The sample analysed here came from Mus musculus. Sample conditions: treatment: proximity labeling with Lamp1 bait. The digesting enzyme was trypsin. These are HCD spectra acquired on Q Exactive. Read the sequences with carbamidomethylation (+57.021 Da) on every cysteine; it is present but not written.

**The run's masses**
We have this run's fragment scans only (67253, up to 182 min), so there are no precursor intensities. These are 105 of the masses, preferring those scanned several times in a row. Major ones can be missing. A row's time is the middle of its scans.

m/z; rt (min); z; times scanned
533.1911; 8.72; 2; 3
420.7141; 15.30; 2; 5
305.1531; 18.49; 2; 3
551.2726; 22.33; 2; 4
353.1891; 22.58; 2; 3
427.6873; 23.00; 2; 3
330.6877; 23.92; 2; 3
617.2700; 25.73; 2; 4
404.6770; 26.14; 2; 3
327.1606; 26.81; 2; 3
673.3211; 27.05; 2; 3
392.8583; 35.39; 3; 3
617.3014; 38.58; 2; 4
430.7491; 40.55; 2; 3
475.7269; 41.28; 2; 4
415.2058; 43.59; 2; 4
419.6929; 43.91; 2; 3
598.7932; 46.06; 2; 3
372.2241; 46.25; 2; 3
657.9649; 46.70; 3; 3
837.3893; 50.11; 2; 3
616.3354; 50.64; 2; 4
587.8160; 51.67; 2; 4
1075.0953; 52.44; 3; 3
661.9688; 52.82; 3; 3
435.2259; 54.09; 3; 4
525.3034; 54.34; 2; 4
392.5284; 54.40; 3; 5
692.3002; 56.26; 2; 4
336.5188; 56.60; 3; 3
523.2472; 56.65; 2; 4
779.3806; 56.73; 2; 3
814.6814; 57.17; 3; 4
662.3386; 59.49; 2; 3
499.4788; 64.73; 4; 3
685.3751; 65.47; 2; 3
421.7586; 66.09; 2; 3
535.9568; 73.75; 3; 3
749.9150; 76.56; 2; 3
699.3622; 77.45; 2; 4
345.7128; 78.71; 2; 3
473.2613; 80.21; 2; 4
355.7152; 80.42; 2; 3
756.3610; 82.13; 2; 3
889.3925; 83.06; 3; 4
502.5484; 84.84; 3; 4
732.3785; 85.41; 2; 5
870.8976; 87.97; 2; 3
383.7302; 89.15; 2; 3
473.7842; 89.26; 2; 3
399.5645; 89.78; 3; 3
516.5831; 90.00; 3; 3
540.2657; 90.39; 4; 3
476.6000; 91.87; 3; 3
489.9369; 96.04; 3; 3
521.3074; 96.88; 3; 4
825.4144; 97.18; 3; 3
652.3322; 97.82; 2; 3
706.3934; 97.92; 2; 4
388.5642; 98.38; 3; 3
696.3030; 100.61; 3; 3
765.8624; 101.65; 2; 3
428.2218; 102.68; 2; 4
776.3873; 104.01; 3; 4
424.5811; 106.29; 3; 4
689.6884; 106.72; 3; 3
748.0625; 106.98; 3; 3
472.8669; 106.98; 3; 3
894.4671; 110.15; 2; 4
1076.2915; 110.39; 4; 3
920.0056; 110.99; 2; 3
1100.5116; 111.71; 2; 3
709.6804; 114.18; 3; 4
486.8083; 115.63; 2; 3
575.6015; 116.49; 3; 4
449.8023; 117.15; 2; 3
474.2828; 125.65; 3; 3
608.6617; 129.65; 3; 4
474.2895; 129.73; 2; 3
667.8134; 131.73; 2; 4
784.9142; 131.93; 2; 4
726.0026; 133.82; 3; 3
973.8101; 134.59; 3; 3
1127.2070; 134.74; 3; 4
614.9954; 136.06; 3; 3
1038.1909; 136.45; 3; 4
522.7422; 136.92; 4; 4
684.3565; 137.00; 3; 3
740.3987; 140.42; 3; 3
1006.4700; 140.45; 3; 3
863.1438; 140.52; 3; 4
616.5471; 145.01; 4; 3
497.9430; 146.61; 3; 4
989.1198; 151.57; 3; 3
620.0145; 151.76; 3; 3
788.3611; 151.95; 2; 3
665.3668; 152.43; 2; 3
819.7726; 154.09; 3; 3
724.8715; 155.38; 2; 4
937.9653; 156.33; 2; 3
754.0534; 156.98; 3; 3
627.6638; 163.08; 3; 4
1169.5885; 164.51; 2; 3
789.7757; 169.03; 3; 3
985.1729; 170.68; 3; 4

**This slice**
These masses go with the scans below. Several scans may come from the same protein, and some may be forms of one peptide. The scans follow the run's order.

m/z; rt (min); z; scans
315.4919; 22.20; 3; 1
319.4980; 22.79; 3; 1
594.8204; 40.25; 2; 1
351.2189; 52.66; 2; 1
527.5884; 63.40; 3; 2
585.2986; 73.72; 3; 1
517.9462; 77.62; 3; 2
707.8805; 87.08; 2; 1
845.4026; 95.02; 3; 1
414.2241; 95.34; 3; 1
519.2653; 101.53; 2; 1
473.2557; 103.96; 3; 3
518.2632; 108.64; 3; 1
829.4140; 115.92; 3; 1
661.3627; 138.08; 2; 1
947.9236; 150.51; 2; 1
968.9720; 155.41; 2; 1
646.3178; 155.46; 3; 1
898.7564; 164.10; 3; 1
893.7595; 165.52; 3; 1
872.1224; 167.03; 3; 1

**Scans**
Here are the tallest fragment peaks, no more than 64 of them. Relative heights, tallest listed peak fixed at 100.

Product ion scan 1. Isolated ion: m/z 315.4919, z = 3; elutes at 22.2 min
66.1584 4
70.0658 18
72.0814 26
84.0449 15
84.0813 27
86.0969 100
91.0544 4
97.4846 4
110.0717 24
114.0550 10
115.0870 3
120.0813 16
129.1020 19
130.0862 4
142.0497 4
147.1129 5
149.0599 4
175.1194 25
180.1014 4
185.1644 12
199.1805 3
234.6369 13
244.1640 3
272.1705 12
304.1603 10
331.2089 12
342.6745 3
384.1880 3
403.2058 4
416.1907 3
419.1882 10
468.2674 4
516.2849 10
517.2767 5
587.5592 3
Match: LM[+15.9949]SEHGVR
Est. probability: 99%
Runners-up: nothing close
Peak assignments:
66.1584 4 none
70.0658 18 none
72.0814 26 V immonium
84.0449 15 E-H2O immonium
84.0813 27 none
86.0969 100 L/I immonium
91.0544 4 none
97.4846 4 none
110.0717 24 H immonium
114.0550 10 none
115.0870 3 none
120.0813 16 none
129.1020 19 none
130.0862 4 none
142.0497 4 none
147.1129 5 none
149.0599 4 none
175.1194 25 y1+
180.1014 4 none
185.1644 12 none
199.1805 3 none
234.6369 13 y4++
244.1640 3 none
272.1705 12 none
304.1603 10 none
331.2089 12 y3+
342.6745 3 y6++
384.1880 3 none
403.2058 4 none
416.1907 3 y7++
419.1882 10 none
468.2674 4 y4+
516.2849 10 none
517.2767 5 none
587.5592 3 none

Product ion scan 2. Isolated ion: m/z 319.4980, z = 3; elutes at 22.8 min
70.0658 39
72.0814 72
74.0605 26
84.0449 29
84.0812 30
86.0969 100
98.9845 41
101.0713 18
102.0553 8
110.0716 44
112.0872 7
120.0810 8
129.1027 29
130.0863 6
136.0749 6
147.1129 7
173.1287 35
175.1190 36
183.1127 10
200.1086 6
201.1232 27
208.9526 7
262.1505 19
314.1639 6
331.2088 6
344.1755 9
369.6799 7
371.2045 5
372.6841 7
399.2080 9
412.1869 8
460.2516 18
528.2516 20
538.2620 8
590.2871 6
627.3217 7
Match: TVEVEHSR
Est. probability: 99%
Runners-up: nothing close
Peak assignments:
70.0658 39 none
72.0814 72 V immonium
74.0605 26 a1+
84.0449 29 E-H2O immonium
84.0812 30 none
86.0969 100 none
98.9845 41 none
101.0713 18 none
102.0553 8 E immonium
110.0716 44 H immonium
112.0872 7 R-NH3 immonium
120.0810 8 none
129.1027 29 none
130.0863 6 none
136.0749 6 none
147.1129 7 none
173.1287 35 a2+
175.1190 36 y1+
183.1127 10 b2-H2O+
200.1086 6 y3++
201.1232 27 b2+
208.9526 7 none
262.1505 19 y2+
314.1639 6 y5++
331.2088 6 none
344.1755 9 none
369.6799 7 y6-H2O++
371.2045 5 none
372.6841 7 none
399.2080 9 y3+
412.1869 8 none
460.2516 18 none
528.2516 20 y4+
538.2620 8 none
590.2871 6 none
627.3217 7 y5+

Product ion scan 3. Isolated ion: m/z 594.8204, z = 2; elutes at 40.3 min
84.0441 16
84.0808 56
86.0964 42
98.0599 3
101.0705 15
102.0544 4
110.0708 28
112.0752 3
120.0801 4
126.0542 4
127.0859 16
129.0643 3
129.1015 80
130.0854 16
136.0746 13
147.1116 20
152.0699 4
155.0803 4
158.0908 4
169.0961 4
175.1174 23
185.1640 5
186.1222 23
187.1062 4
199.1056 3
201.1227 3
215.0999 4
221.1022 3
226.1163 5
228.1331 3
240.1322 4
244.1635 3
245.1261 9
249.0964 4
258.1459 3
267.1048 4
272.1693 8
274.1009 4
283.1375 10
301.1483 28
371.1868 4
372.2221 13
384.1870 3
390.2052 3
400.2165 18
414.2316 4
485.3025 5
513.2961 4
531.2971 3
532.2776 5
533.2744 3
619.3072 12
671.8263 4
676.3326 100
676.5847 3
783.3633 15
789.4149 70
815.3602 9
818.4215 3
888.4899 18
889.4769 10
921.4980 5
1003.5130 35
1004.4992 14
Match: GKDVLGSAASGAR
Est. probability: 99%
Runners-up: nothing close
Peak assignments:
84.0441 16 none
84.0808 56 K-NH3 immonium
86.0964 42 L/I immonium
98.0599 3 none
101.0705 15 internal-GA-CO
102.0544 4 none
110.0708 28 none
112.0752 3 none
120.0801 4 none
126.0542 4 none
127.0859 16 none
129.0643 3 internal-GA
129.1015 80 none
130.0854 16 none
136.0746 13 none
147.1116 20 none
152.0699 4 none
155.0803 4 none
158.0908 4 y1-NH3+
169.0961 4 b2-NH3+
175.1174 23 y1+
185.1640 5 none
186.1222 23 b2+
187.1062 4 internal-DV-CO
199.1056 3 none
201.1227 3 none
215.0999 4 internal-DV
221.1022 3 none
226.1163 5 none
228.1331 3 none
240.1322 4 none
244.1635 3 none
245.1261 9 none
249.0964 4 none
258.1459 3 none
267.1048 4 none
272.1693 8 none
274.1009 4 none
283.1375 10 b3-H2O+
301.1483 28 b3+
371.1868 4 none
372.2221 13 a4+
384.1870 3 none
390.2052 3 y4+
400.2165 18 b4+
414.2316 4 none
485.3025 5 a5+
513.2961 4 b5+
531.2971 3 none
532.2776 5 y6+
533.2744 3 none
619.3072 12 y7+
671.8263 4 none
676.3326 100 y8+
676.5847 3 none
783.3633 15 none
789.4149 70 y9+
815.3602 9 none
818.4215 3 none
888.4899 18 y10+
889.4769 10 none
921.4980 5 none
1003.5130 35 y11+
1004.4992 14 none

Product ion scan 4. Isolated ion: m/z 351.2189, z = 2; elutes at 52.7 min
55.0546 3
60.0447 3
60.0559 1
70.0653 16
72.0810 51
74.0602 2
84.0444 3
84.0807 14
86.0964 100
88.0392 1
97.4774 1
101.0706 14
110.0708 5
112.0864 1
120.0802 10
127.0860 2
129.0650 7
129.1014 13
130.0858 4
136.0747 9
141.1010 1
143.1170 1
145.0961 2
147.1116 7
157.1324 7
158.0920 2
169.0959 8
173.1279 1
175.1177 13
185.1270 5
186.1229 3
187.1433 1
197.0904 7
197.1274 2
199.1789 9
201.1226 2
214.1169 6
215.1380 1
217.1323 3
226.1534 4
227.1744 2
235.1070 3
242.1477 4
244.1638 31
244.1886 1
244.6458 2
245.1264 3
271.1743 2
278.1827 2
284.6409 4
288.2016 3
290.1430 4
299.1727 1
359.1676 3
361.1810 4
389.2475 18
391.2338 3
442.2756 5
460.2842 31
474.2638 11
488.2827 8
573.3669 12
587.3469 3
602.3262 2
Match: GALATLR
Est. probability: 99%
Runners-up: nothing close
Peak assignments:
55.0546 3 none
60.0447 3 none
60.0559 1 none
70.0653 16 none
72.0810 51 none
74.0602 2 T immonium
84.0444 3 none
84.0807 14 none
86.0964 100 L/I immonium
88.0392 1 none
97.4774 1 none
101.0706 14 a2+
110.0708 5 none
112.0864 1 R-NH3 immonium
120.0802 10 none
127.0860 2 none
129.0650 7 b2+
129.1014 13 none
130.0858 4 none
136.0747 9 none
141.1010 1 none
143.1170 1 none
145.0961 2 none
147.1116 7 none
157.1324 7 internal-AL-CO
158.0920 2 y1-NH3+
169.0959 8 none
173.1279 1 none
175.1177 13 y1+
185.1270 5 internal-AL
186.1229 3 none
187.1433 1 internal-TL-CO
197.0904 7 none
197.1274 2 internal-TL-H2O
199.1789 9 none
201.1226 2 none
214.1169 6 none
215.1380 1 internal-TL
217.1323 3 none
226.1534 4 none
227.1744 2 none
235.1070 3 none
242.1477 4 b3+
244.1638 31 none
244.1886 1 none
244.6458 2 none
245.1264 3 none
271.1743 2 y2-NH3+
278.1827 2 y5-H2O++
284.6409 4 none
288.2016 3 y2+
290.1430 4 none
299.1727 1 none
359.1676 3 none
361.1810 4 none
389.2475 18 y3+
391.2338 3 none
442.2756 5 y4-H2O+
460.2842 31 y4+
474.2638 11 none
488.2827 8 none
573.3669 12 y5+
587.3469 3 none
602.3262 2 none

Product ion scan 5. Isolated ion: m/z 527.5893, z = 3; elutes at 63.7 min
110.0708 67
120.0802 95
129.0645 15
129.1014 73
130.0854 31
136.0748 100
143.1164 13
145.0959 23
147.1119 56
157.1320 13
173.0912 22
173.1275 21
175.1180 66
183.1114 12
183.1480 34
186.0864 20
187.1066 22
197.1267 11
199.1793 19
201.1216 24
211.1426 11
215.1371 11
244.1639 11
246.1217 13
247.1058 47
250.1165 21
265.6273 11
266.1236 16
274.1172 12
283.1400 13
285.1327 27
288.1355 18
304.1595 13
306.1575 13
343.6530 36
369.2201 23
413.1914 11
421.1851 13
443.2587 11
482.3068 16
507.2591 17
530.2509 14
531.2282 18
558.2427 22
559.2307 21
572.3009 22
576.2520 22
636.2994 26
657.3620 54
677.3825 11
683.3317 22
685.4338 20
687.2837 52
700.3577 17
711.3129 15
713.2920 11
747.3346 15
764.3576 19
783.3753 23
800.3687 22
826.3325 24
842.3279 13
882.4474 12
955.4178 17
Match: QYFHQLQEM[+15.9949]NVK
Est. probability: 90%
Runners-up: nothing close
Peak assignments:
110.0708 67 H immonium
120.0802 95 F immonium
129.0645 15 none
129.1014 73 y1-H2O+
130.0854 31 y1-NH3+
136.0748 100 Y immonium
143.1164 13 none
145.0959 23 none
147.1119 56 y1+
157.1320 13 none
173.0912 22 none
173.1275 21 none
175.1180 66 none
183.1114 12 none
183.1480 34 none
186.0864 20 none
187.1066 22 none
197.1267 11 none
199.1793 19 none
201.1216 24 none
211.1426 11 none
215.1371 11 none
244.1639 11 none
246.1217 13 none
247.1058 47 none
250.1165 21 none
265.6273 11 none
266.1236 16 none
274.1172 12 b2-H2O+
283.1400 13 none
285.1327 27 none
288.1355 18 none
304.1595 13 none
306.1575 13 none
343.6530 36 b5-H2O++
369.2201 23 none
413.1914 11 internal-FHQ
421.1851 13 b3-H2O+
443.2587 11 y4-CH4SO+
482.3068 16 none
507.2591 17 y4+
530.2509 14 none
531.2282 18 none
558.2427 22 b4-H2O+
559.2307 21 b4-NH3+
572.3009 22 y5-CH4SO+
576.2520 22 b4+
636.2994 26 y5+
657.3620 54 none
677.3825 11 none
683.3317 22 none
685.4338 20 none
687.2837 52 b5-NH3+
700.3577 17 y6-CH4SO+
711.3129 15 none
713.2920 11 none
747.3346 15 y6-NH3+
764.3576 19 y6+
783.3753 23 none
800.3687 22 b6-NH3+
826.3325 24 none
842.3279 13 none
882.4474 12 none
955.4178 17 none

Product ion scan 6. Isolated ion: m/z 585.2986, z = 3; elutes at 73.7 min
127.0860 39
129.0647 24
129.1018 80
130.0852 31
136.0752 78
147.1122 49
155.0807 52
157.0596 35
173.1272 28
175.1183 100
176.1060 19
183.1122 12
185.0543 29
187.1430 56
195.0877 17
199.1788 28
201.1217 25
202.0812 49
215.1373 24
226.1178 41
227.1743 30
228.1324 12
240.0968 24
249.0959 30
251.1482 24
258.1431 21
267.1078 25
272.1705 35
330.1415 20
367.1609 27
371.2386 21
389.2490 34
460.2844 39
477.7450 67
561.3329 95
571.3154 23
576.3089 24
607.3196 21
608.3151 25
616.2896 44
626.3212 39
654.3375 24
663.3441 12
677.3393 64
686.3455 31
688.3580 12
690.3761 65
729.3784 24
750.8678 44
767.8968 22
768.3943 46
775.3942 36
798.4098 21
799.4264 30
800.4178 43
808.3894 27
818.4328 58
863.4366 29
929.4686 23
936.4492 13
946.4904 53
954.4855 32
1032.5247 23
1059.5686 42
Match: SNQVEHLQQETATLR
Est. probability: 99%
Runners-up: nothing close
Peak assignments:
127.0860 39 none
129.0647 24 none
129.1018 80 none
130.0852 31 none
136.0752 78 none
147.1122 49 none
155.0807 52 none
157.0596 35 none
173.1272 28 none
175.1183 100 y1+
176.1060 19 none
183.1122 12 none
185.0543 29 b2-NH3+
187.1430 56 none
195.0877 17 none
199.1788 28 none
201.1217 25 none
202.0812 49 b2+
215.1373 24 none
226.1178 41 none
227.1743 30 none
228.1324 12 none
240.0968 24 none
249.0959 30 none
251.1482 24 none
258.1431 21 none
267.1078 25 none
272.1705 35 none
330.1415 20 b3+
367.1609 27 none
371.2386 21 y3-H2O+
389.2490 34 y3+
460.2844 39 y4+
477.7450 67 none
561.3329 95 y5+
571.3154 23 none
576.3089 24 none
607.3196 21 none
608.3151 25 none
616.2896 44 none
626.3212 39 none
654.3375 24 y11-H2O++
663.3441 12 y11++
677.3393 64 none
686.3455 31 none
688.3580 12 none
690.3761 65 y6+
729.3784 24 none
750.8678 44 none
767.8968 22 y13-H2O++
768.3943 46 y13-NH3++
775.3942 36 none
798.4098 21 none
799.4264 30 none
800.4178 43 y7-H2O+
808.3894 27 b7+
818.4328 58 y7+
863.4366 29 none
929.4686 23 y8-NH3+
936.4492 13 b8+
946.4904 53 y8+
954.4855 32 none
1032.5247 23 none
1059.5686 42 y9+

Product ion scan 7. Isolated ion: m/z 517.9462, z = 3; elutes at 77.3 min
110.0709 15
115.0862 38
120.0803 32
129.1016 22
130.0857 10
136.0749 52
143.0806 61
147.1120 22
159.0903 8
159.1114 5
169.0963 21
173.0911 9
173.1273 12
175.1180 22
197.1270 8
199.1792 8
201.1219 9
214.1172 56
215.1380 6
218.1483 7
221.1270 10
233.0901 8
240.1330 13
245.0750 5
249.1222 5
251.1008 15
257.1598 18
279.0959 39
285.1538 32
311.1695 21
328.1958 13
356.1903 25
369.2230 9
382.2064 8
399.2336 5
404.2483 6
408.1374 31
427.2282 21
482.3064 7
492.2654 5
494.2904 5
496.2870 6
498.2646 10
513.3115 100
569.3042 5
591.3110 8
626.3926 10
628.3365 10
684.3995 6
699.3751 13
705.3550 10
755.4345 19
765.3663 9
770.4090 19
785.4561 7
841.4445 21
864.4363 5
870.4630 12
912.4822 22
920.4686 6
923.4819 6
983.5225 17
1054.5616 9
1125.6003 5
Match: GLGQAEAAGGKPKH[+15.9949]SK
Est. probability: 20%
Runners-up: GLGQAEAAGGKP[+15.9949]KHSK (15%)
Positional isomers that this scan does not fully resolve.
Peak assignments for the first candidate:
110.0709 15 H immonium
115.0862 38 none
120.0803 32 none
129.1016 22 y1-H2O+
130.0857 10 y1-NH3+
136.0749 52 none
143.0806 61 none
147.1120 22 y1+
159.0903 8 none
159.1114 5 none
169.0963 21 none
173.0911 9 none
173.1273 12 none
175.1180 22 none
197.1270 8 none
199.1792 8 none
201.1219 9 none
214.1172 56 none
215.1380 6 none
218.1483 7 none
221.1270 10 none
233.0901 8 none
240.1330 13 none
245.0750 5 none
249.1222 5 none
251.1008 15 none
257.1598 18 none
279.0959 39 none
285.1538 32 none
311.1695 21 none
328.1958 13 a4+
356.1903 25 b4+
369.2230 9 none
382.2064 8 none
399.2336 5 y7++
404.2483 6 none
408.1374 31 none
427.2282 21 b5+
482.3064 7 none
492.2654 5 none
494.2904 5 none
496.2870 6 none
498.2646 10 y4-NH3+
513.3115 100 none
569.3042 5 none
591.3110 8 none
626.3926 10 none
628.3365 10 none
684.3995 6 none
699.3751 13 none
705.3550 10 none
755.4345 19 none
765.3663 9 none
770.4090 19 none
785.4561 7 none
841.4445 21 none
864.4363 5 none
870.4630 12 none
912.4822 22 none
920.4686 6 none
923.4819 6 none
983.5225 17 none
1054.5616 9 none
1125.6003 5 y11+

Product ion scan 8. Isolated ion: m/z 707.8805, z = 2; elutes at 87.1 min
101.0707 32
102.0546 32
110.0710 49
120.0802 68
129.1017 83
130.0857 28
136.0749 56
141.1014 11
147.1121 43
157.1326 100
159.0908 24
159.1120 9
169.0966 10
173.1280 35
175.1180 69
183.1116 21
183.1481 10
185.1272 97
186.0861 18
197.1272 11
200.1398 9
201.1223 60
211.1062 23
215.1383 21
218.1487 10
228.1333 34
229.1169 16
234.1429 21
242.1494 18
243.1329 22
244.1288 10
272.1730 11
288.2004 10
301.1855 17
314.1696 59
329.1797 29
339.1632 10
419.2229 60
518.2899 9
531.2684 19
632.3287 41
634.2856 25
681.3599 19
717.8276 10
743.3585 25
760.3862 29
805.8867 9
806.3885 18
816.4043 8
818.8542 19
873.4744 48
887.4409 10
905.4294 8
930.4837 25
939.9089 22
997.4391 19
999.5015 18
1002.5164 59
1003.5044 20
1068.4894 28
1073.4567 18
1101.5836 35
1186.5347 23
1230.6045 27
Match: ALEVELQNVGQSK
Est. probability: 99%
Runners-up: nothing close
Peak assignments:
101.0707 32 Q immonium
102.0546 32 E immonium
110.0710 49 none
120.0802 68 none
129.1017 83 y1-H2O+
130.0857 28 y1-NH3+
136.0749 56 none
141.1014 11 none
147.1121 43 y1+
157.1326 100 a2+
159.0908 24 none
159.1120 9 none
169.0966 10 none
173.1280 35 none
175.1180 69 none
183.1116 21 none
183.1481 10 none
185.1272 97 b2+
186.0861 18 none
197.1272 11 none
200.1398 9 none
201.1223 60 none
211.1062 23 none
215.1383 21 none
218.1487 10 none
228.1333 34 none
229.1169 16 none
234.1429 21 y2+
242.1494 18 none
243.1329 22 none
244.1288 10 none
272.1730 11 none
288.2004 10 none
301.1855 17 none
314.1696 59 b3+
329.1797 29 none
339.1632 10 none
419.2229 60 y4+
518.2899 9 y5+
531.2684 19 none
632.3287 41 y6+
634.2856 25 none
681.3599 19 none
717.8276 10 none
743.3585 25 y7-NH3+
760.3862 29 y7+
805.8867 9 none
806.3885 18 none
816.4043 8 none
818.8542 19 none
873.4744 48 y8+
887.4409 10 none
905.4294 8 none
930.4837 25 none
939.9089 22 none
997.4391 19 none
999.5015 18 none
1002.5164 59 y9+
1003.5044 20 none
1068.4894 28 none
1073.4567 18 none
1101.5836 35 y10+
1186.5347 23 none
1230.6045 27 none

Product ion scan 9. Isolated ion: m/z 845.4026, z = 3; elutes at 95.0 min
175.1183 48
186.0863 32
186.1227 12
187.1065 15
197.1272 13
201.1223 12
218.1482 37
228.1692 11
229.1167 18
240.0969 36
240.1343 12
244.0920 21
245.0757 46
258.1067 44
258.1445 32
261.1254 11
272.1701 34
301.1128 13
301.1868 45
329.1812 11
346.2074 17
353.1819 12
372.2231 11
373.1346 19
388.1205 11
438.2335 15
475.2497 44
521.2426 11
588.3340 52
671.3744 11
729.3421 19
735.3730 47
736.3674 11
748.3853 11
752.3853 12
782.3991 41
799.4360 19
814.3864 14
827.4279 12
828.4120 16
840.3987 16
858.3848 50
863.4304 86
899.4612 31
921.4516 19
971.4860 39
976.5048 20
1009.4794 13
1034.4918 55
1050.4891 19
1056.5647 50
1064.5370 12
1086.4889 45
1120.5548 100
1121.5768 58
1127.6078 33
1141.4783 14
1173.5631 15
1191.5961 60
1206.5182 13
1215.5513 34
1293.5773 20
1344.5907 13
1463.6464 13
Match: VKDQEEELDEQAGSIQM[+15.9949]LEQAK
Est. probability: 99%
Runners-up: nothing close
Peak assignments:
175.1183 48 none
186.0863 32 none
186.1227 12 none
187.1065 15 none
197.1272 13 none
201.1223 12 y2-NH3+
218.1482 37 y2+
228.1692 11 b2+
229.1167 18 none
240.0969 36 none
240.1343 12 internal-GSI-H2O
244.0920 21 none
245.0757 46 none
258.1067 44 none
258.1445 32 internal-GSI
261.1254 11 none
272.1701 34 none
301.1128 13 none
301.1868 45 none
329.1812 11 y3-NH3+
346.2074 17 y3+
353.1819 12 none
372.2231 11 none
373.1346 19 internal-DQE
388.1205 11 none
438.2335 15 none
475.2497 44 y4+
521.2426 11 none
588.3340 52 y5+
671.3744 11 y6-CH4SO+
729.3421 19 b6+
735.3730 47 y6+
736.3674 11 none
748.3853 11 none
752.3853 12 none
782.3991 41 none
799.4360 19 none
814.3864 14 none
827.4279 12 none
828.4120 16 none
840.3987 16 none
858.3848 50 b7+
863.4304 86 y7+
899.4612 31 none
921.4516 19 none
971.4860 39 b8+
976.5048 20 y8+
1009.4794 13 none
1034.4918 55 none
1050.4891 19 none
1056.5647 50 y10-CH4SO+
1064.5370 12 none
1086.4889 45 b9+
1120.5548 100 y10+
1121.5768 58 none
1127.6078 33 y11-CH4SO+
1141.4783 14 none
1173.5631 15 none
1191.5961 60 y11+
1206.5182 13 none
1215.5513 34 b10+
1293.5773 20 none
1344.5907 13 none
1463.6464 13 none

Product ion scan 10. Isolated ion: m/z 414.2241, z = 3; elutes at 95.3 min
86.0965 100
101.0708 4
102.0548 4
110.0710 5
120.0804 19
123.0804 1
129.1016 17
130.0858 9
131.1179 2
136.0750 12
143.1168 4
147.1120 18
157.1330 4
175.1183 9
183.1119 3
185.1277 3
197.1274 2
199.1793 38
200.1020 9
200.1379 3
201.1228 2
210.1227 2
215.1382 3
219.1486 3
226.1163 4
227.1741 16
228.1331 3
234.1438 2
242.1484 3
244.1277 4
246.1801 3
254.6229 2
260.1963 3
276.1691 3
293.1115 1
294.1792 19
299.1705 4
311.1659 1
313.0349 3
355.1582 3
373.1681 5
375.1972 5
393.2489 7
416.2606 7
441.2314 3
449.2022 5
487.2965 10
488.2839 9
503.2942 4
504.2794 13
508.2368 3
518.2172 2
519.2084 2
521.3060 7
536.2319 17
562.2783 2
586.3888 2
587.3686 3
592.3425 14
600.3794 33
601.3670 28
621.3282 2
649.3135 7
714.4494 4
Match: DKEYLAQVFK
Est. probability: 99%
Runners-up: nothing close
Peak assignments:
86.0965 100 L/I immonium
101.0708 4 Q immonium
102.0548 4 E immonium
110.0710 5 none
120.0804 19 F immonium
123.0804 1 none
129.1016 17 y1-H2O+
130.0858 9 y1-NH3+
131.1179 2 none
136.0750 12 Y immonium
143.1168 4 none
147.1120 18 y1+
157.1330 4 internal-LA-CO
175.1183 9 none
183.1119 3 none
185.1277 3 internal-LA
197.1274 2 y3++
199.1793 38 none
200.1020 9 internal-AQ
200.1379 3 internal-QV-CO
201.1228 2 none
210.1227 2 none
215.1382 3 none
219.1486 3 none
226.1163 4 b2-H2O+
227.1741 16 none
228.1331 3 internal-QV
234.1438 2 none
242.1484 3 none
244.1277 4 b2+
246.1801 3 none
254.6229 2 none
260.1963 3 none
276.1691 3 y2-H2O+
293.1115 1 internal-EY
294.1792 19 y2+
299.1705 4 internal-AQV
311.1659 1 none
313.0349 3 none
355.1582 3 b3-H2O+
373.1681 5 b3+
375.1972 5 none
393.2489 7 y3+
416.2606 7 none
441.2314 3 none
449.2022 5 none
487.2965 10 none
488.2839 9 none
503.2942 4 y4-H2O+
504.2794 13 y4-NH3+
508.2368 3 a4+
518.2172 2 b4-H2O+
519.2084 2 b4-NH3+
521.3060 7 y4+
536.2319 17 b4+
562.2783 2 none
586.3888 2 none
587.3686 3 none
592.3425 14 y5+
600.3794 33 none
601.3670 28 none
621.3282 2 none
649.3135 7 b5+
714.4494 4 none

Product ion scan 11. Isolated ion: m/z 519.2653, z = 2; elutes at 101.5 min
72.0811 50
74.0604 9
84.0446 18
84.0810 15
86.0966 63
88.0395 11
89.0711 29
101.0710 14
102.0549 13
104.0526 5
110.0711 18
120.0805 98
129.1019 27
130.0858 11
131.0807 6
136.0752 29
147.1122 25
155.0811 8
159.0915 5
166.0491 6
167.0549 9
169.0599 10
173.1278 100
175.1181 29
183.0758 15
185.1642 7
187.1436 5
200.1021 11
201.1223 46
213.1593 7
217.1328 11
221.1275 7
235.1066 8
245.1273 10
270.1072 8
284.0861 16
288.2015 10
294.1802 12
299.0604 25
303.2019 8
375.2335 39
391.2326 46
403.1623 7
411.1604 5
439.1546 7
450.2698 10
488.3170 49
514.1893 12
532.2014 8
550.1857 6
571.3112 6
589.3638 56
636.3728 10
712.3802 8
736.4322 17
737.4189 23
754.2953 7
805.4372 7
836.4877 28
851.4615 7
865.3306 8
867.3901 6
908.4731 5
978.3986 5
Match: EGDFTLSLR
Est. probability: 99%
Runners-up: nothing close
Peak assignments:
72.0811 50 none
74.0604 9 T immonium
84.0446 18 E-H2O immonium
84.0810 15 none
86.0966 63 L/I immonium
88.0395 11 D immonium
89.0711 29 none
101.0710 14 none
102.0549 13 a1+
104.0526 5 none
110.0711 18 none
120.0805 98 F immonium
129.1019 27 none
130.0858 11 none
131.0807 6 none
136.0752 29 none
147.1122 25 none
155.0811 8 none
159.0915 5 none
166.0491 6 none
167.0549 9 none
169.0599 10 b2-H2O+
173.1278 100 none
175.1181 29 y1+
183.0758 15 none
185.1642 7 none
187.1436 5 none
200.1021 11 none
201.1223 46 none
213.1593 7 none
217.1328 11 none
221.1275 7 none
235.1066 8 none
245.1273 10 none
270.1072 8 none
284.0861 16 b3-H2O+
288.2015 10 y2+
294.1802 12 none
299.0604 25 none
303.2019 8 none
375.2335 39 y3+
391.2326 46 none
403.1623 7 none
411.1604 5 none
439.1546 7 none
450.2698 10 none
488.3170 49 y4+
514.1893 12 none
532.2014 8 b5-H2O+
550.1857 6 none
571.3112 6 none
589.3638 56 y5+
636.3728 10 none
712.3802 8 none
736.4322 17 y6+
737.4189 23 none
754.2953 7 none
805.4372 7 none
836.4877 28 none
851.4615 7 y7+
865.3306 8 none
867.3901 6 none
908.4731 5 y8+
978.3986 5 none

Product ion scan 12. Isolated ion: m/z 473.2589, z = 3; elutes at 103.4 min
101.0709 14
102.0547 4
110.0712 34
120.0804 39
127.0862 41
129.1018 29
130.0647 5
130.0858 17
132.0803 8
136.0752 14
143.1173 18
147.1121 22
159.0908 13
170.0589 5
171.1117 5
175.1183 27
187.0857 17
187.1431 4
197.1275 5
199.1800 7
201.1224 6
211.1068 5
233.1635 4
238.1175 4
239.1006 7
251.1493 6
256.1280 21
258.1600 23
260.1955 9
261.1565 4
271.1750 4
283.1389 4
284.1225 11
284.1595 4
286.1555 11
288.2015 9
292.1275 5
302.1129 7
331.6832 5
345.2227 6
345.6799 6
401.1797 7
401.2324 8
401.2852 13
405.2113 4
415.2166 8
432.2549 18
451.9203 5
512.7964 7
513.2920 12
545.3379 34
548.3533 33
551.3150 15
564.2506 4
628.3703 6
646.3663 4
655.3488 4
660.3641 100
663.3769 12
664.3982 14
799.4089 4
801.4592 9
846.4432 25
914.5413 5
Match: M[+15.9949]DLQLHIYQLK
Est. probability: 90%
Runners-up: nothing close
Peak assignments:
101.0709 14 Q immonium
102.0547 4 none
110.0712 34 H immonium
120.0804 39 none
127.0862 41 none
129.1018 29 y1-H2O+
130.0647 5 none
130.0858 17 y1-NH3+
132.0803 8 none
136.0752 14 Y immonium
143.1173 18 none
147.1121 22 y1+
159.0908 13 none
170.0589 5 none
171.1117 5 none
175.1183 27 none
187.0857 17 none
187.1431 4 none
197.1275 5 none
199.1800 7 none
201.1224 6 none
211.1068 5 none
233.1635 4 none
238.1175 4 none
239.1006 7 none
251.1493 6 none
256.1280 21 none
258.1600 23 none
260.1955 9 y2+
261.1565 4 none
271.1750 4 none
283.1389 4 none
284.1225 11 none
284.1595 4 none
286.1555 11 none
288.2015 9 none
292.1275 5 none
302.1129 7 none
331.6832 5 none
345.2227 6 none
345.6799 6 none
401.1797 7 none
401.2324 8 y6++
401.2852 13 none
405.2113 4 none
415.2166 8 none
432.2549 18 none
451.9203 5 prec-CH4SO+++
512.7964 7 none
513.2920 12 y8-NH3++
545.3379 34 none
548.3533 33 none
551.3150 15 y4+
564.2506 4 none
628.3703 6 none
646.3663 4 none
655.3488 4 none
660.3641 100 none
663.3769 12 none
664.3982 14 y5+
799.4089 4 none
801.4592 9 y6+
846.4432 25 none
914.5413 5 y7+

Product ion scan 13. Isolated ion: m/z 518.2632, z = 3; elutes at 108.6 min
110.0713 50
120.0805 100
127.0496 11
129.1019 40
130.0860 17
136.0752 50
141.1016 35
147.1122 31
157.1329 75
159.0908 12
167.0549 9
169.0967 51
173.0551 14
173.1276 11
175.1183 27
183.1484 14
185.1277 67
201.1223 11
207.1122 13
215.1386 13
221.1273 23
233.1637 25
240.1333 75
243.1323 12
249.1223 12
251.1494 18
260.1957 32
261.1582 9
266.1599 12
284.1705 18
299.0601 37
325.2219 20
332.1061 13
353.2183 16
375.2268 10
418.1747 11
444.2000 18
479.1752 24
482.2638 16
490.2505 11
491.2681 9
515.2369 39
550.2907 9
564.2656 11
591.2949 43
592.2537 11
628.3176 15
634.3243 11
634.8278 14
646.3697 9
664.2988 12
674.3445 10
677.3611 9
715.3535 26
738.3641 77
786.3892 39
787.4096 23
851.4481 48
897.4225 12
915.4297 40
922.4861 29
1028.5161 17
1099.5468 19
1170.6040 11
Match: GDLPAALEASIACHK
Est. probability: 99%
Runners-up: nothing close
Peak assignments:
110.0713 50 H immonium
120.0805 100 none
127.0496 11 none
129.1019 40 y1-H2O+
130.0860 17 y1-NH3+
136.0752 50 none
141.1016 35 none
147.1122 31 y1+
157.1329 75 none
159.0908 12 none
167.0549 9 none
169.0967 51 none
173.0551 14 b2+
173.1276 11 none
175.1183 27 none
183.1484 14 none
185.1277 67 none
201.1223 11 none
207.1122 13 none
215.1386 13 none
221.1273 23 none
233.1637 25 none
240.1333 75 internal-PAA
243.1323 12 none
249.1223 12 none
251.1494 18 none
260.1957 32 none
261.1582 9 none
266.1599 12 y2-H2O+
284.1705 18 y2+
299.0601 37 none
325.2219 20 none
332.1061 13 none
353.2183 16 internal-LPAA
375.2268 10 none
418.1747 11 none
444.2000 18 y3+
479.1752 24 none
482.2638 16 none
490.2505 11 none
491.2681 9 none
515.2369 39 y4+
550.2907 9 none
564.2656 11 none
591.2949 43 none
592.2537 11 none
628.3176 15 y5+
634.3243 11 y12++
634.8278 14 y12++ isotope
646.3697 9 none
664.2988 12 none
674.3445 10 none
677.3611 9 none
715.3535 26 y6+
738.3641 77 none
786.3892 39 y7+
787.4096 23 none
851.4481 48 none
897.4225 12 y8-H2O+
915.4297 40 y8+
922.4861 29 none
1028.5161 17 y9+
1099.5468 19 y10+
1170.6040 11 none

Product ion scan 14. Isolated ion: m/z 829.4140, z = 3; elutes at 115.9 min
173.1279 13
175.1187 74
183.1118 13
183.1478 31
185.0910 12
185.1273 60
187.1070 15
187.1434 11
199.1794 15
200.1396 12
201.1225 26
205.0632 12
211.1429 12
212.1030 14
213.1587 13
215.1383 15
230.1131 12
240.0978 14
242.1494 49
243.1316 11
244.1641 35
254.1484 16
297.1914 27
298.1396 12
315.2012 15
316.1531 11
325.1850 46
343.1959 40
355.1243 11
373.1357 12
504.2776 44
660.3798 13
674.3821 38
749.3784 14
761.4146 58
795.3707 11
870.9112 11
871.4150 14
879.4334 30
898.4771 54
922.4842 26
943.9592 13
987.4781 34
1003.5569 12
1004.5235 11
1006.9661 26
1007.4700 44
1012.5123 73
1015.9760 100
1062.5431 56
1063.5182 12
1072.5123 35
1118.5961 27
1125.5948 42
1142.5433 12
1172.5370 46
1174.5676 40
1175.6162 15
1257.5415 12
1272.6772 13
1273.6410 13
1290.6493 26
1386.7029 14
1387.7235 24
Match: LAGTLGSEQDQNFLNHSGISLER
Est. probability: 99%
Runners-up: nothing close
Peak assignments:
173.1279 13 internal-IS-CO
175.1187 74 y1+
183.1118 13 internal-IS-H2O
183.1478 31 none
185.0910 12 none
185.1273 60 b2+
187.1070 15 none
187.1434 11 internal-TL-CO
199.1794 15 none
200.1396 12 none
201.1225 26 internal-IS
205.0632 12 none
211.1429 12 none
212.1030 14 internal-AGT-H2O
213.1587 13 none
215.1383 15 internal-TL
230.1131 12 internal-AGT
240.0978 14 none
242.1494 49 b3+
243.1316 11 internal-LE
244.1641 35 none
254.1484 16 none
297.1914 27 none
298.1396 12 none
315.2012 15 a4+
316.1531 11 none
325.1850 46 b4-H2O+
343.1959 40 b4+
355.1243 11 internal-EQD-H2O
373.1357 12 internal-EQD
504.2776 44 y4+
660.3798 13 none
674.3821 38 y6+
749.3784 14 y13-NH3++
761.4146 58 y7+
795.3707 11 none
870.9112 11 y15-NH3++
871.4150 14 y15-NH3++ isotope
879.4334 30 y15++
898.4771 54 y8+
922.4842 26 none
943.9592 13 y16++
987.4781 34 y17++
1003.5569 12 none
1004.5235 11 none
1006.9661 26 y18-H2O++
1007.4700 44 y18-NH3++
1012.5123 73 y9+
1015.9760 100 y18++
1062.5431 56 none
1063.5182 12 y19-H2O++
1072.5123 35 y19++
1118.5961 27 none
1125.5948 42 y10+
1142.5433 12 y21-H2O++
1172.5370 46 none
1174.5676 40 none
1175.6162 15 none
1257.5415 12 none
1272.6772 13 y11+
1273.6410 13 none
1290.6493 26 none
1386.7029 14 y12+
1387.7235 24 none

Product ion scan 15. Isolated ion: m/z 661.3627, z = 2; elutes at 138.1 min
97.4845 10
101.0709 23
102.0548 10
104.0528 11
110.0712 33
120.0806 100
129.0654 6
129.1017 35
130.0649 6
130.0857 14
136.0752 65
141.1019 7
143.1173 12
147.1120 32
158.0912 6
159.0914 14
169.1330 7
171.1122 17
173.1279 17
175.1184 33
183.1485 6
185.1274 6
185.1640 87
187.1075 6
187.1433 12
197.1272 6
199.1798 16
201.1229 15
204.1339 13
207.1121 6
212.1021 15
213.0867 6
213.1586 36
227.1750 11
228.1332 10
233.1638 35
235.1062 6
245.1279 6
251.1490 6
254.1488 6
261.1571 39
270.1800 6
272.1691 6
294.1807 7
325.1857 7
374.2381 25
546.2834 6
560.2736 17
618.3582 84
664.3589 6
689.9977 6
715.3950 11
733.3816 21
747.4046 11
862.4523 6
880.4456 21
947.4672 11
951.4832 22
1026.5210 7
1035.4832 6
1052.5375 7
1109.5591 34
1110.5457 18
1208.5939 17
Match: VLGTAFDPFLGGK
Est. probability: 99%
Runners-up: nothing close
Peak assignments:
97.4845 10 none
101.0709 23 none
102.0548 10 none
104.0528 11 none
110.0712 33 none
120.0806 100 F immonium
129.0654 6 none
129.1017 35 y1-H2O+
130.0649 6 none
130.0857 14 y1-NH3+
136.0752 65 none
141.1019 7 none
143.1173 12 internal-LG-CO
147.1120 32 y1+
158.0912 6 none
159.0914 14 none
169.1330 7 none
171.1122 17 internal-LG
173.1279 17 none
175.1184 33 none
183.1485 6 none
185.1274 6 none
185.1640 87 a2+
187.1075 6 y2-NH3+
187.1433 12 none
197.1272 6 none
199.1798 16 none
201.1229 15 none
204.1339 13 y2+
207.1121 6 none
212.1021 15 none
213.0867 6 internal-DP
213.1586 36 b2+
227.1750 11 none
228.1332 10 internal-LGG
233.1638 35 none
235.1062 6 none
245.1279 6 internal-PF
251.1490 6 none
254.1488 6 none
261.1571 39 y3+
270.1800 6 b3+
272.1691 6 none
294.1807 7 none
325.1857 7 none
374.2381 25 y4+
546.2834 6 none
560.2736 17 none
618.3582 84 y6+
664.3589 6 none
689.9977 6 none
715.3950 11 none
733.3816 21 y7+
747.4046 11 none
862.4523 6 none
880.4456 21 y8+
947.4672 11 none
951.4832 22 y9+
1026.5210 7 none
1035.4832 6 none
1052.5375 7 y10+
1109.5591 34 y11+
1110.5457 18 none
1208.5939 17 none

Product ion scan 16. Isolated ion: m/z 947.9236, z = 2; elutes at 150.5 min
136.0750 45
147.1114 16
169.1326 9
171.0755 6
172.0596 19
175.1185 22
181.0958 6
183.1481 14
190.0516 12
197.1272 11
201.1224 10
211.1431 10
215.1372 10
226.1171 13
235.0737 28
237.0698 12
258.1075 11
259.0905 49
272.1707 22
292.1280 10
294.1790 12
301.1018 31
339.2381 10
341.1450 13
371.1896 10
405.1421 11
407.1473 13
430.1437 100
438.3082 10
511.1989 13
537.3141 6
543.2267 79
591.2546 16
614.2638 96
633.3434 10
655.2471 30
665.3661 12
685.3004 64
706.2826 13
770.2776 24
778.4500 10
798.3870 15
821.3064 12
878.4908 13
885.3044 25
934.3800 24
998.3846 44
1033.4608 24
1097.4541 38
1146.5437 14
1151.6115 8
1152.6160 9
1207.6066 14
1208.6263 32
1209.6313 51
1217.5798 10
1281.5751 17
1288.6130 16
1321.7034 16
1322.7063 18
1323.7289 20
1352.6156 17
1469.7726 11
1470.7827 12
Match: not identified

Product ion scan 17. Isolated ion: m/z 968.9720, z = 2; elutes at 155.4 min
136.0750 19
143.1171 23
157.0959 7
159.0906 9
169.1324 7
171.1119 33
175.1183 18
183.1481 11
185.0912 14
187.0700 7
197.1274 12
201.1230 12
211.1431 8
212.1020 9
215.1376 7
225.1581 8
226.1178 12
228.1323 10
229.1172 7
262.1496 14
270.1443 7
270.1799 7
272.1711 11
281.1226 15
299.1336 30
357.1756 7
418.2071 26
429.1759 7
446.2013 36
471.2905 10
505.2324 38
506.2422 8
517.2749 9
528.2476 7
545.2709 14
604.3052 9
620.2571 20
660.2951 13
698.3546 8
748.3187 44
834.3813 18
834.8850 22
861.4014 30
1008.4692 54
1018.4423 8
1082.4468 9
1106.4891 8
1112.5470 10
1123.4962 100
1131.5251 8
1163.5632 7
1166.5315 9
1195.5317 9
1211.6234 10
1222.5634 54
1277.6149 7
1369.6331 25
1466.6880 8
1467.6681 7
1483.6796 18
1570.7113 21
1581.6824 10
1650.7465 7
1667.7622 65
Match: GLVPSNFVDFIQDNESR
Est. probability: 99%
Runners-up: nothing close
Peak assignments:
136.0750 19 none
143.1171 23 a2+
157.0959 7 internal-PS-CO
159.0906 9 none
169.1324 7 internal-VP-CO
171.1119 33 b2+
175.1183 18 y1+
183.1481 11 none
185.0912 14 internal-PS
187.0700 7 none
197.1274 12 internal-VP
201.1230 12 none
211.1431 8 none
212.1020 9 none
215.1376 7 none
225.1581 8 none
226.1178 12 none
228.1323 10 none
229.1172 7 none
262.1496 14 y2+
270.1443 7 none
270.1799 7 b3+
272.1711 11 none
281.1226 15 internal-PSN-H2O
299.1336 30 internal-PSN
357.1756 7 internal-IQD
418.2071 26 none
429.1759 7 none
446.2013 36 internal-PSNF
471.2905 10 none
505.2324 38 y4+
506.2422 8 none
517.2749 9 none
528.2476 7 none
545.2709 14 internal-PSNFV
604.3052 9 none
620.2571 20 y5+
660.2951 13 internal-PSNFVD
698.3546 8 none
748.3187 44 y6+
834.3813 18 y14++
834.8850 22 y14++ isotope
861.4014 30 y7+
1008.4692 54 y8+
1018.4423 8 none
1082.4468 9 none
1106.4891 8 none
1112.5470 10 none
1123.4962 100 y9+
1131.5251 8 none
1163.5632 7 none
1166.5315 9 none
1195.5317 9 none
1211.6234 10 none
1222.5634 54 y10+
1277.6149 7 none
1369.6331 25 y11+
1466.6880 8 none
1467.6681 7 none
1483.6796 18 y12+
1570.7113 21 y13+
1581.6824 10 none
1650.7465 7 none
1667.7622 65 y14+

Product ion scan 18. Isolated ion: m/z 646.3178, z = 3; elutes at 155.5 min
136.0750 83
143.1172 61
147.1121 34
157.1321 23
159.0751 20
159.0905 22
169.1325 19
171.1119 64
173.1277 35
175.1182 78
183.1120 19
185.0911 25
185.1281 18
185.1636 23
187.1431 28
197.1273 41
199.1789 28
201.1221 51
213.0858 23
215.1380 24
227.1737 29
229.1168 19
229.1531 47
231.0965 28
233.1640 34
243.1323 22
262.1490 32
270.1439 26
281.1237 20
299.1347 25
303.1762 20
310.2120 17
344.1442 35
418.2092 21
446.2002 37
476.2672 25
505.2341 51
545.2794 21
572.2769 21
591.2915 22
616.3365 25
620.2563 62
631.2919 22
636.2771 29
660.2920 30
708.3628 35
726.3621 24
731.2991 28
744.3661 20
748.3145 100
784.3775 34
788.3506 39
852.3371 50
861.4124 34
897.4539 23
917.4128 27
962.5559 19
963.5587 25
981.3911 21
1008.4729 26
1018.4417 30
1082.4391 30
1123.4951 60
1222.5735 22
The same neutral mass as scan 17, in a different charge state and at about the same time. Shared peaks include scan 17's y2+, y4+, y5+, y6+, y7+, y8+, y9+ and y10+.
Match: GLVPSNFVDFIQDNESR
Est. probability: 99%
Runners-up: nothing close
Peak assignments:
136.0750 83 none
143.1172 61 a2+
147.1121 34 none
157.1321 23 none
159.0751 20 none
159.0905 22 none
169.1325 19 none
171.1119 64 b2+
173.1277 35 none
175.1182 78 y1+
183.1120 19 none
185.0911 25 none
185.1281 18 none
185.1636 23 none
187.1431 28 none
197.1273 41 none
199.1789 28 none
201.1221 51 none
213.0858 23 none
215.1380 24 none
227.1737 29 none
229.1168 19 none
229.1531 47 none
231.0965 28 none
233.1640 34 none
243.1323 22 none
262.1490 32 y2+
270.1439 26 none
281.1237 20 internal-PSN-H2O
299.1347 25 internal-PSN
303.1762 20 none
310.2120 17 internal-LVP
344.1442 35 none
418.2092 21 none
446.2002 37 internal-PSNF
476.2672 25 none
505.2341 51 y4+
545.2794 21 none
572.2769 21 none
591.2915 22 none
616.3365 25 none
620.2563 62 y5+
631.2919 22 none
636.2771 29 none
660.2920 30 internal-PSNFVD
708.3628 35 none
726.3621 24 none
731.2991 28 y6-NH3+
744.3661 20 none
748.3145 100 y6+
784.3775 34 none
788.3506 39 none
852.3371 50 none
861.4124 34 y7+
897.4539 23 none
917.4128 27 none
962.5559 19 none
963.5587 25 none
981.3911 21 none
1008.4729 26 y8+
1018.4417 30 none
1082.4391 30 none
1123.4951 60 y9+
1222.5735 22 y10+

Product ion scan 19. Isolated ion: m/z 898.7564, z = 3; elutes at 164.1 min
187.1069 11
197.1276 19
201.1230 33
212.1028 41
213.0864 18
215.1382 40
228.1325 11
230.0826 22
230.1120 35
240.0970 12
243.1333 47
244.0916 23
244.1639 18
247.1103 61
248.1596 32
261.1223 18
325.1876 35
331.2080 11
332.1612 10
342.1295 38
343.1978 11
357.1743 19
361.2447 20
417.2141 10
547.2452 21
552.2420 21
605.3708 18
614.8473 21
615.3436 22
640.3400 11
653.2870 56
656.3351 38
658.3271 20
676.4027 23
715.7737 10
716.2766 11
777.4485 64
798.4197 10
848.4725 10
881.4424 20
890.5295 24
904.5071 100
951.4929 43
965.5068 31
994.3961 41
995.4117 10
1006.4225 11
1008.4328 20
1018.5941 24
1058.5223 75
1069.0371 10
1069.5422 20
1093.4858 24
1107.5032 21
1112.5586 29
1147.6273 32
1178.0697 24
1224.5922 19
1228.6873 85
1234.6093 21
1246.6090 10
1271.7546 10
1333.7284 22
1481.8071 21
Match: VM[+15.9949]YM[+15.9949]DEEHFFSVEQITAMLLTK
Est. probability: 99%
Runners-up: nothing close
Peak assignments:
187.1069 11 none
197.1276 19 none
201.1230 33 none
212.1028 41 none
213.0864 18 none
215.1382 40 none
228.1325 11 none
230.0826 22 none
230.1120 35 none
240.0970 12 none
243.1333 47 none
244.0916 23 none
244.1639 18 none
247.1103 61 b2+
248.1596 32 y2+
261.1223 18 none
325.1876 35 internal-QIT-H2O
331.2080 11 none
332.1612 10 none
342.1295 38 none
343.1978 11 internal-QIT
357.1743 19 internal-VEQ
361.2447 20 y3+
417.2141 10 internal-ITAM
547.2452 21 none
552.2420 21 none
605.3708 18 y5+
614.8473 21 y11-H2O++
615.3436 22 y11-NH3++
640.3400 11 none
653.2870 56 none
656.3351 38 none
658.3271 20 none
676.4027 23 y6+
715.7737 10 b11-H2O++
716.2766 11 b11-H2O++ isotope
777.4485 64 y7+
798.4197 10 none
848.4725 10 none
881.4424 20 none
890.5295 24 y8+
904.5071 100 none
951.4929 43 none
965.5068 31 none
994.3961 41 none
995.4117 10 none
1006.4225 11 none
1008.4328 20 none
1018.5941 24 y9+
1058.5223 75 none
1069.0371 10 none
1069.5422 20 y18++
1093.4858 24 none
1107.5032 21 none
1112.5586 29 none
1147.6273 32 y10+
1178.0697 24 none
1224.5922 19 y20++
1228.6873 85 y11-H2O+
1234.6093 21 none
1246.6090 10 none
1271.7546 10 none
1333.7284 22 y12+
1481.8071 21 none

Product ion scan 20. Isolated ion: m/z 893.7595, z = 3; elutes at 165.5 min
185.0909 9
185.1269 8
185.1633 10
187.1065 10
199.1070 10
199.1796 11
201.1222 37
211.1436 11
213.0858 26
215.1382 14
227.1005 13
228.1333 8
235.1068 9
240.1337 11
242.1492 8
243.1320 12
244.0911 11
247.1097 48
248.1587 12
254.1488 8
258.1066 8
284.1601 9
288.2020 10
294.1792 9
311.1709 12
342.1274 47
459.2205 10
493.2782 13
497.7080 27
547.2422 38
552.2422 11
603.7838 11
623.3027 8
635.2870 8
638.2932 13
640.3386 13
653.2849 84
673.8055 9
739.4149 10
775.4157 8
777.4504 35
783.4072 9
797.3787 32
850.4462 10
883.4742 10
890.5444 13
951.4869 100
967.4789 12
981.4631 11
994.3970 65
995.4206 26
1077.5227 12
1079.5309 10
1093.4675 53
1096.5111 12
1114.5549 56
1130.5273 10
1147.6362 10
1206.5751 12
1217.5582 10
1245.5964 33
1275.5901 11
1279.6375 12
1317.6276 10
Match: VM[+15.9949]YMDEEHFFSVEQITAMLLTK isolated at M+1
Est. probability: 55%
Runners-up: nothing close
Peak assignments:
185.0909 9 none
185.1269 8 none
185.1633 10 none
187.1065 10 none
199.1070 10 none
199.1796 11 none
201.1222 37 none
211.1436 11 none
213.0858 26 none
215.1382 14 none
227.1005 13 none
228.1333 8 none
235.1068 9 none
240.1337 11 none
242.1492 8 none
243.1320 12 none
244.0911 11 none
247.1097 48 b2+
248.1587 12 y2+
254.1488 8 none
258.1066 8 none
284.1601 9 none
288.2020 10 none
294.1792 9 y5-H2O++
311.1709 12 none
342.1274 47 none
459.2205 10 none
493.2782 13 none
497.7080 27 none
547.2422 38 none
552.2422 11 none
603.7838 11 none
623.3027 8 none
635.2870 8 none
638.2932 13 none
640.3386 13 none
653.2849 84 none
673.8055 9 none
739.4149 10 none
775.4157 8 none
777.4504 35 y7+
783.4072 9 none
797.3787 32 none
850.4462 10 none
883.4742 10 none
890.5444 13 y8+
951.4869 100 none
967.4789 12 none
981.4631 11 none
994.3970 65 none
995.4206 26 none
1077.5227 12 none
1079.5309 10 none
1093.4675 53 none
1096.5111 12 none
1114.5549 56 none
1130.5273 10 none
1147.6362 10 y10+
1206.5751 12 none
1217.5582 10 none
1245.5964 33 none
1275.5901 11 none
1279.6375 12 none
1317.6276 10 none

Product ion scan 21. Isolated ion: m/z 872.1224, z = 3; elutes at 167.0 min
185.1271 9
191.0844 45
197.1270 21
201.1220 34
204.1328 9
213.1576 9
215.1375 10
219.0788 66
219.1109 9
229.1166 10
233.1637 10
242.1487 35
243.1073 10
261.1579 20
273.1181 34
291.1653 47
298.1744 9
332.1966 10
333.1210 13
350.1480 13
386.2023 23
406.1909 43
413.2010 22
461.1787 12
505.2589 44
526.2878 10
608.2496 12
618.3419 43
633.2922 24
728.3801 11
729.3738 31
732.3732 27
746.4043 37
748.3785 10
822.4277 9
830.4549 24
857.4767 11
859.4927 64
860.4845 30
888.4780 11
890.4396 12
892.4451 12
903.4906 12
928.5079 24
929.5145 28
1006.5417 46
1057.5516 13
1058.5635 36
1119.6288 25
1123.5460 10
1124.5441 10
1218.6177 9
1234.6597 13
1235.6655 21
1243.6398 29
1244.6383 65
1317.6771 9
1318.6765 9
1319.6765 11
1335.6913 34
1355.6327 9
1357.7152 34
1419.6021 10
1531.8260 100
Match: M[+15.9949]ANQFALYKPVTDLFLQLVDSGK
Est. probability: 99%
Runners-up: nothing close
Peak assignments:
185.1271 9 internal-AL
191.0844 45 a2+
197.1270 21 internal-PV
201.1220 34 internal-VT
204.1328 9 y2+
213.1576 9 internal-LV
215.1375 10 none
219.0788 66 b2+
219.1109 9 internal-FA
229.1166 10 internal-DL
233.1637 10 internal-LF-CO
242.1487 35 internal-LQ
243.1073 10 internal-NQ
261.1579 20 internal-LF
273.1181 34 none
291.1653 47 y3+
298.1744 9 internal-PVT
332.1966 10 internal-FAL
333.1210 13 b3+
350.1480 13 none
386.2023 23 none
406.1909 43 y4+
413.2010 22 internal-PVTD
461.1787 12 b4+
505.2589 44 y5+
526.2878 10 internal-PVTDL
608.2496 12 b5+
618.3419 43 y6+
633.2922 24 none
728.3801 11 y7-H2O+
729.3738 31 y7-NH3+
732.3732 27 none
746.4043 37 y7+
748.3785 10 none
822.4277 9 none
830.4549 24 y15++
857.4767 11 none
859.4927 64 y8+
860.4845 30 none
888.4780 11 none
890.4396 12 none
892.4451 12 none
903.4906 12 y16-NH3++
928.5079 24 none
929.5145 28 none
1006.5417 46 y9+
1057.5516 13 none
1058.5635 36 none
1119.6288 25 y10+
1123.5460 10 none
1124.5441 10 none
1218.6177 9 none
1234.6597 13 y11+
1235.6655 21 none
1243.6398 29 none
1244.6383 65 none
1317.6771 9 none
1318.6765 9 y12-NH3+
1319.6765 11 y12-NH3+ isotope
1335.6913 34 y12+
1355.6327 9 none
1357.7152 34 none
1419.6021 10 none
1531.8260 100 y14+

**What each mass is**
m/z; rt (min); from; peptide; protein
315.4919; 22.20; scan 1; LM[+15.9949]SEHGVR; Suclg2
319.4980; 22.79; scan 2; TVEVEHSR; Golga3
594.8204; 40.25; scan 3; GKDVLGSAASGAR; Cadps
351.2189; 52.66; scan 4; GALATLR; Lrpprc
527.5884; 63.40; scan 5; QYFHQLQEM[+15.9949]NVK; Lrpprc
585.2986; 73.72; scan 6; SNQVEHLQQETATLR; Golga3
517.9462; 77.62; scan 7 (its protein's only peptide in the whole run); GLGQAEAAGGKPKH[+15.9949]SK (only a guess); Gm973, if the peptide is right (rests on one peptide)
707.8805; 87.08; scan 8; ALEVELQNVGQSK; Golga3
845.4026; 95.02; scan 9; VKDQEEELDEQAGSIQM[+15.9949]LEQAK; Myo18a
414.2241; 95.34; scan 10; DKEYLAQVFK; Dmac2l
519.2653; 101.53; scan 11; EGDFTLSLR; Trim2
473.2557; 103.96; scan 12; M[+15.9949]DLQLHIYQLK; Cadps
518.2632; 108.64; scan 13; GDLPAALEASIACHK; Lrpprc
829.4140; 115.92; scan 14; LAGTLGSEQDQNFLNHSGISLER; Rimbp2
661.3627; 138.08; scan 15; VLGTAFDPFLGGK; Hsph1
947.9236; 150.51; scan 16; unassigned; -
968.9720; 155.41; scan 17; GLVPSNFVDFIQDNESR; Rimbp2
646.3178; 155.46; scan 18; GLVPSNFVDFIQDNESR; Rimbp2
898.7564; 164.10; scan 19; VM[+15.9949]YM[+15.9949]DEEHFFSVEQITAMLLTK; Hsph1
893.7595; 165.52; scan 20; VM[+15.9949]YMDEEHFFSVEQITAMLLTK isolated at M+1 (uncertain); Hsph1, if the peptide is right
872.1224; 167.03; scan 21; M[+15.9949]ANQFALYKPVTDLFLQLVDSGK; Lrpprc

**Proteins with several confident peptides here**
- Scans 2, 6 and 8: 3 peptides of Golgin subfamily A member 3 (Golga3, P55937). These scans cover residues 817-831, 892-899 and 1042-1054 of its 1487 residues.
- Scans 3 and 12: 2 peptides of Calcium-dependent secretion activator 1 (Cadps, Q80TJ1). These scans cover residues 20-32 and 1279-1289 of its 1355 residues.
- Scans 4, 5, 13 and 21: 4 peptides of Leucine-rich PPR motif-containing protein, mitochondrial (Lrpprc, Q6PB66). These scans cover residues 605-616, 835-849, 1121-1127 and 1242-1264 of its 1392 residues.
- Scans 14, 17 and 18: 2 peptides of RIMS-binding protein 2 (Rimbp2, Q80U40). These scans cover residues 236-275 of its 1072 residues.
- Scans 15 and 19: 2 peptides of Heat shock protein 105 kDa (Hsph1, Q61699). These scans cover residues 103-124 and 222-234 of its 858 residues. Scan 20 may belong here too.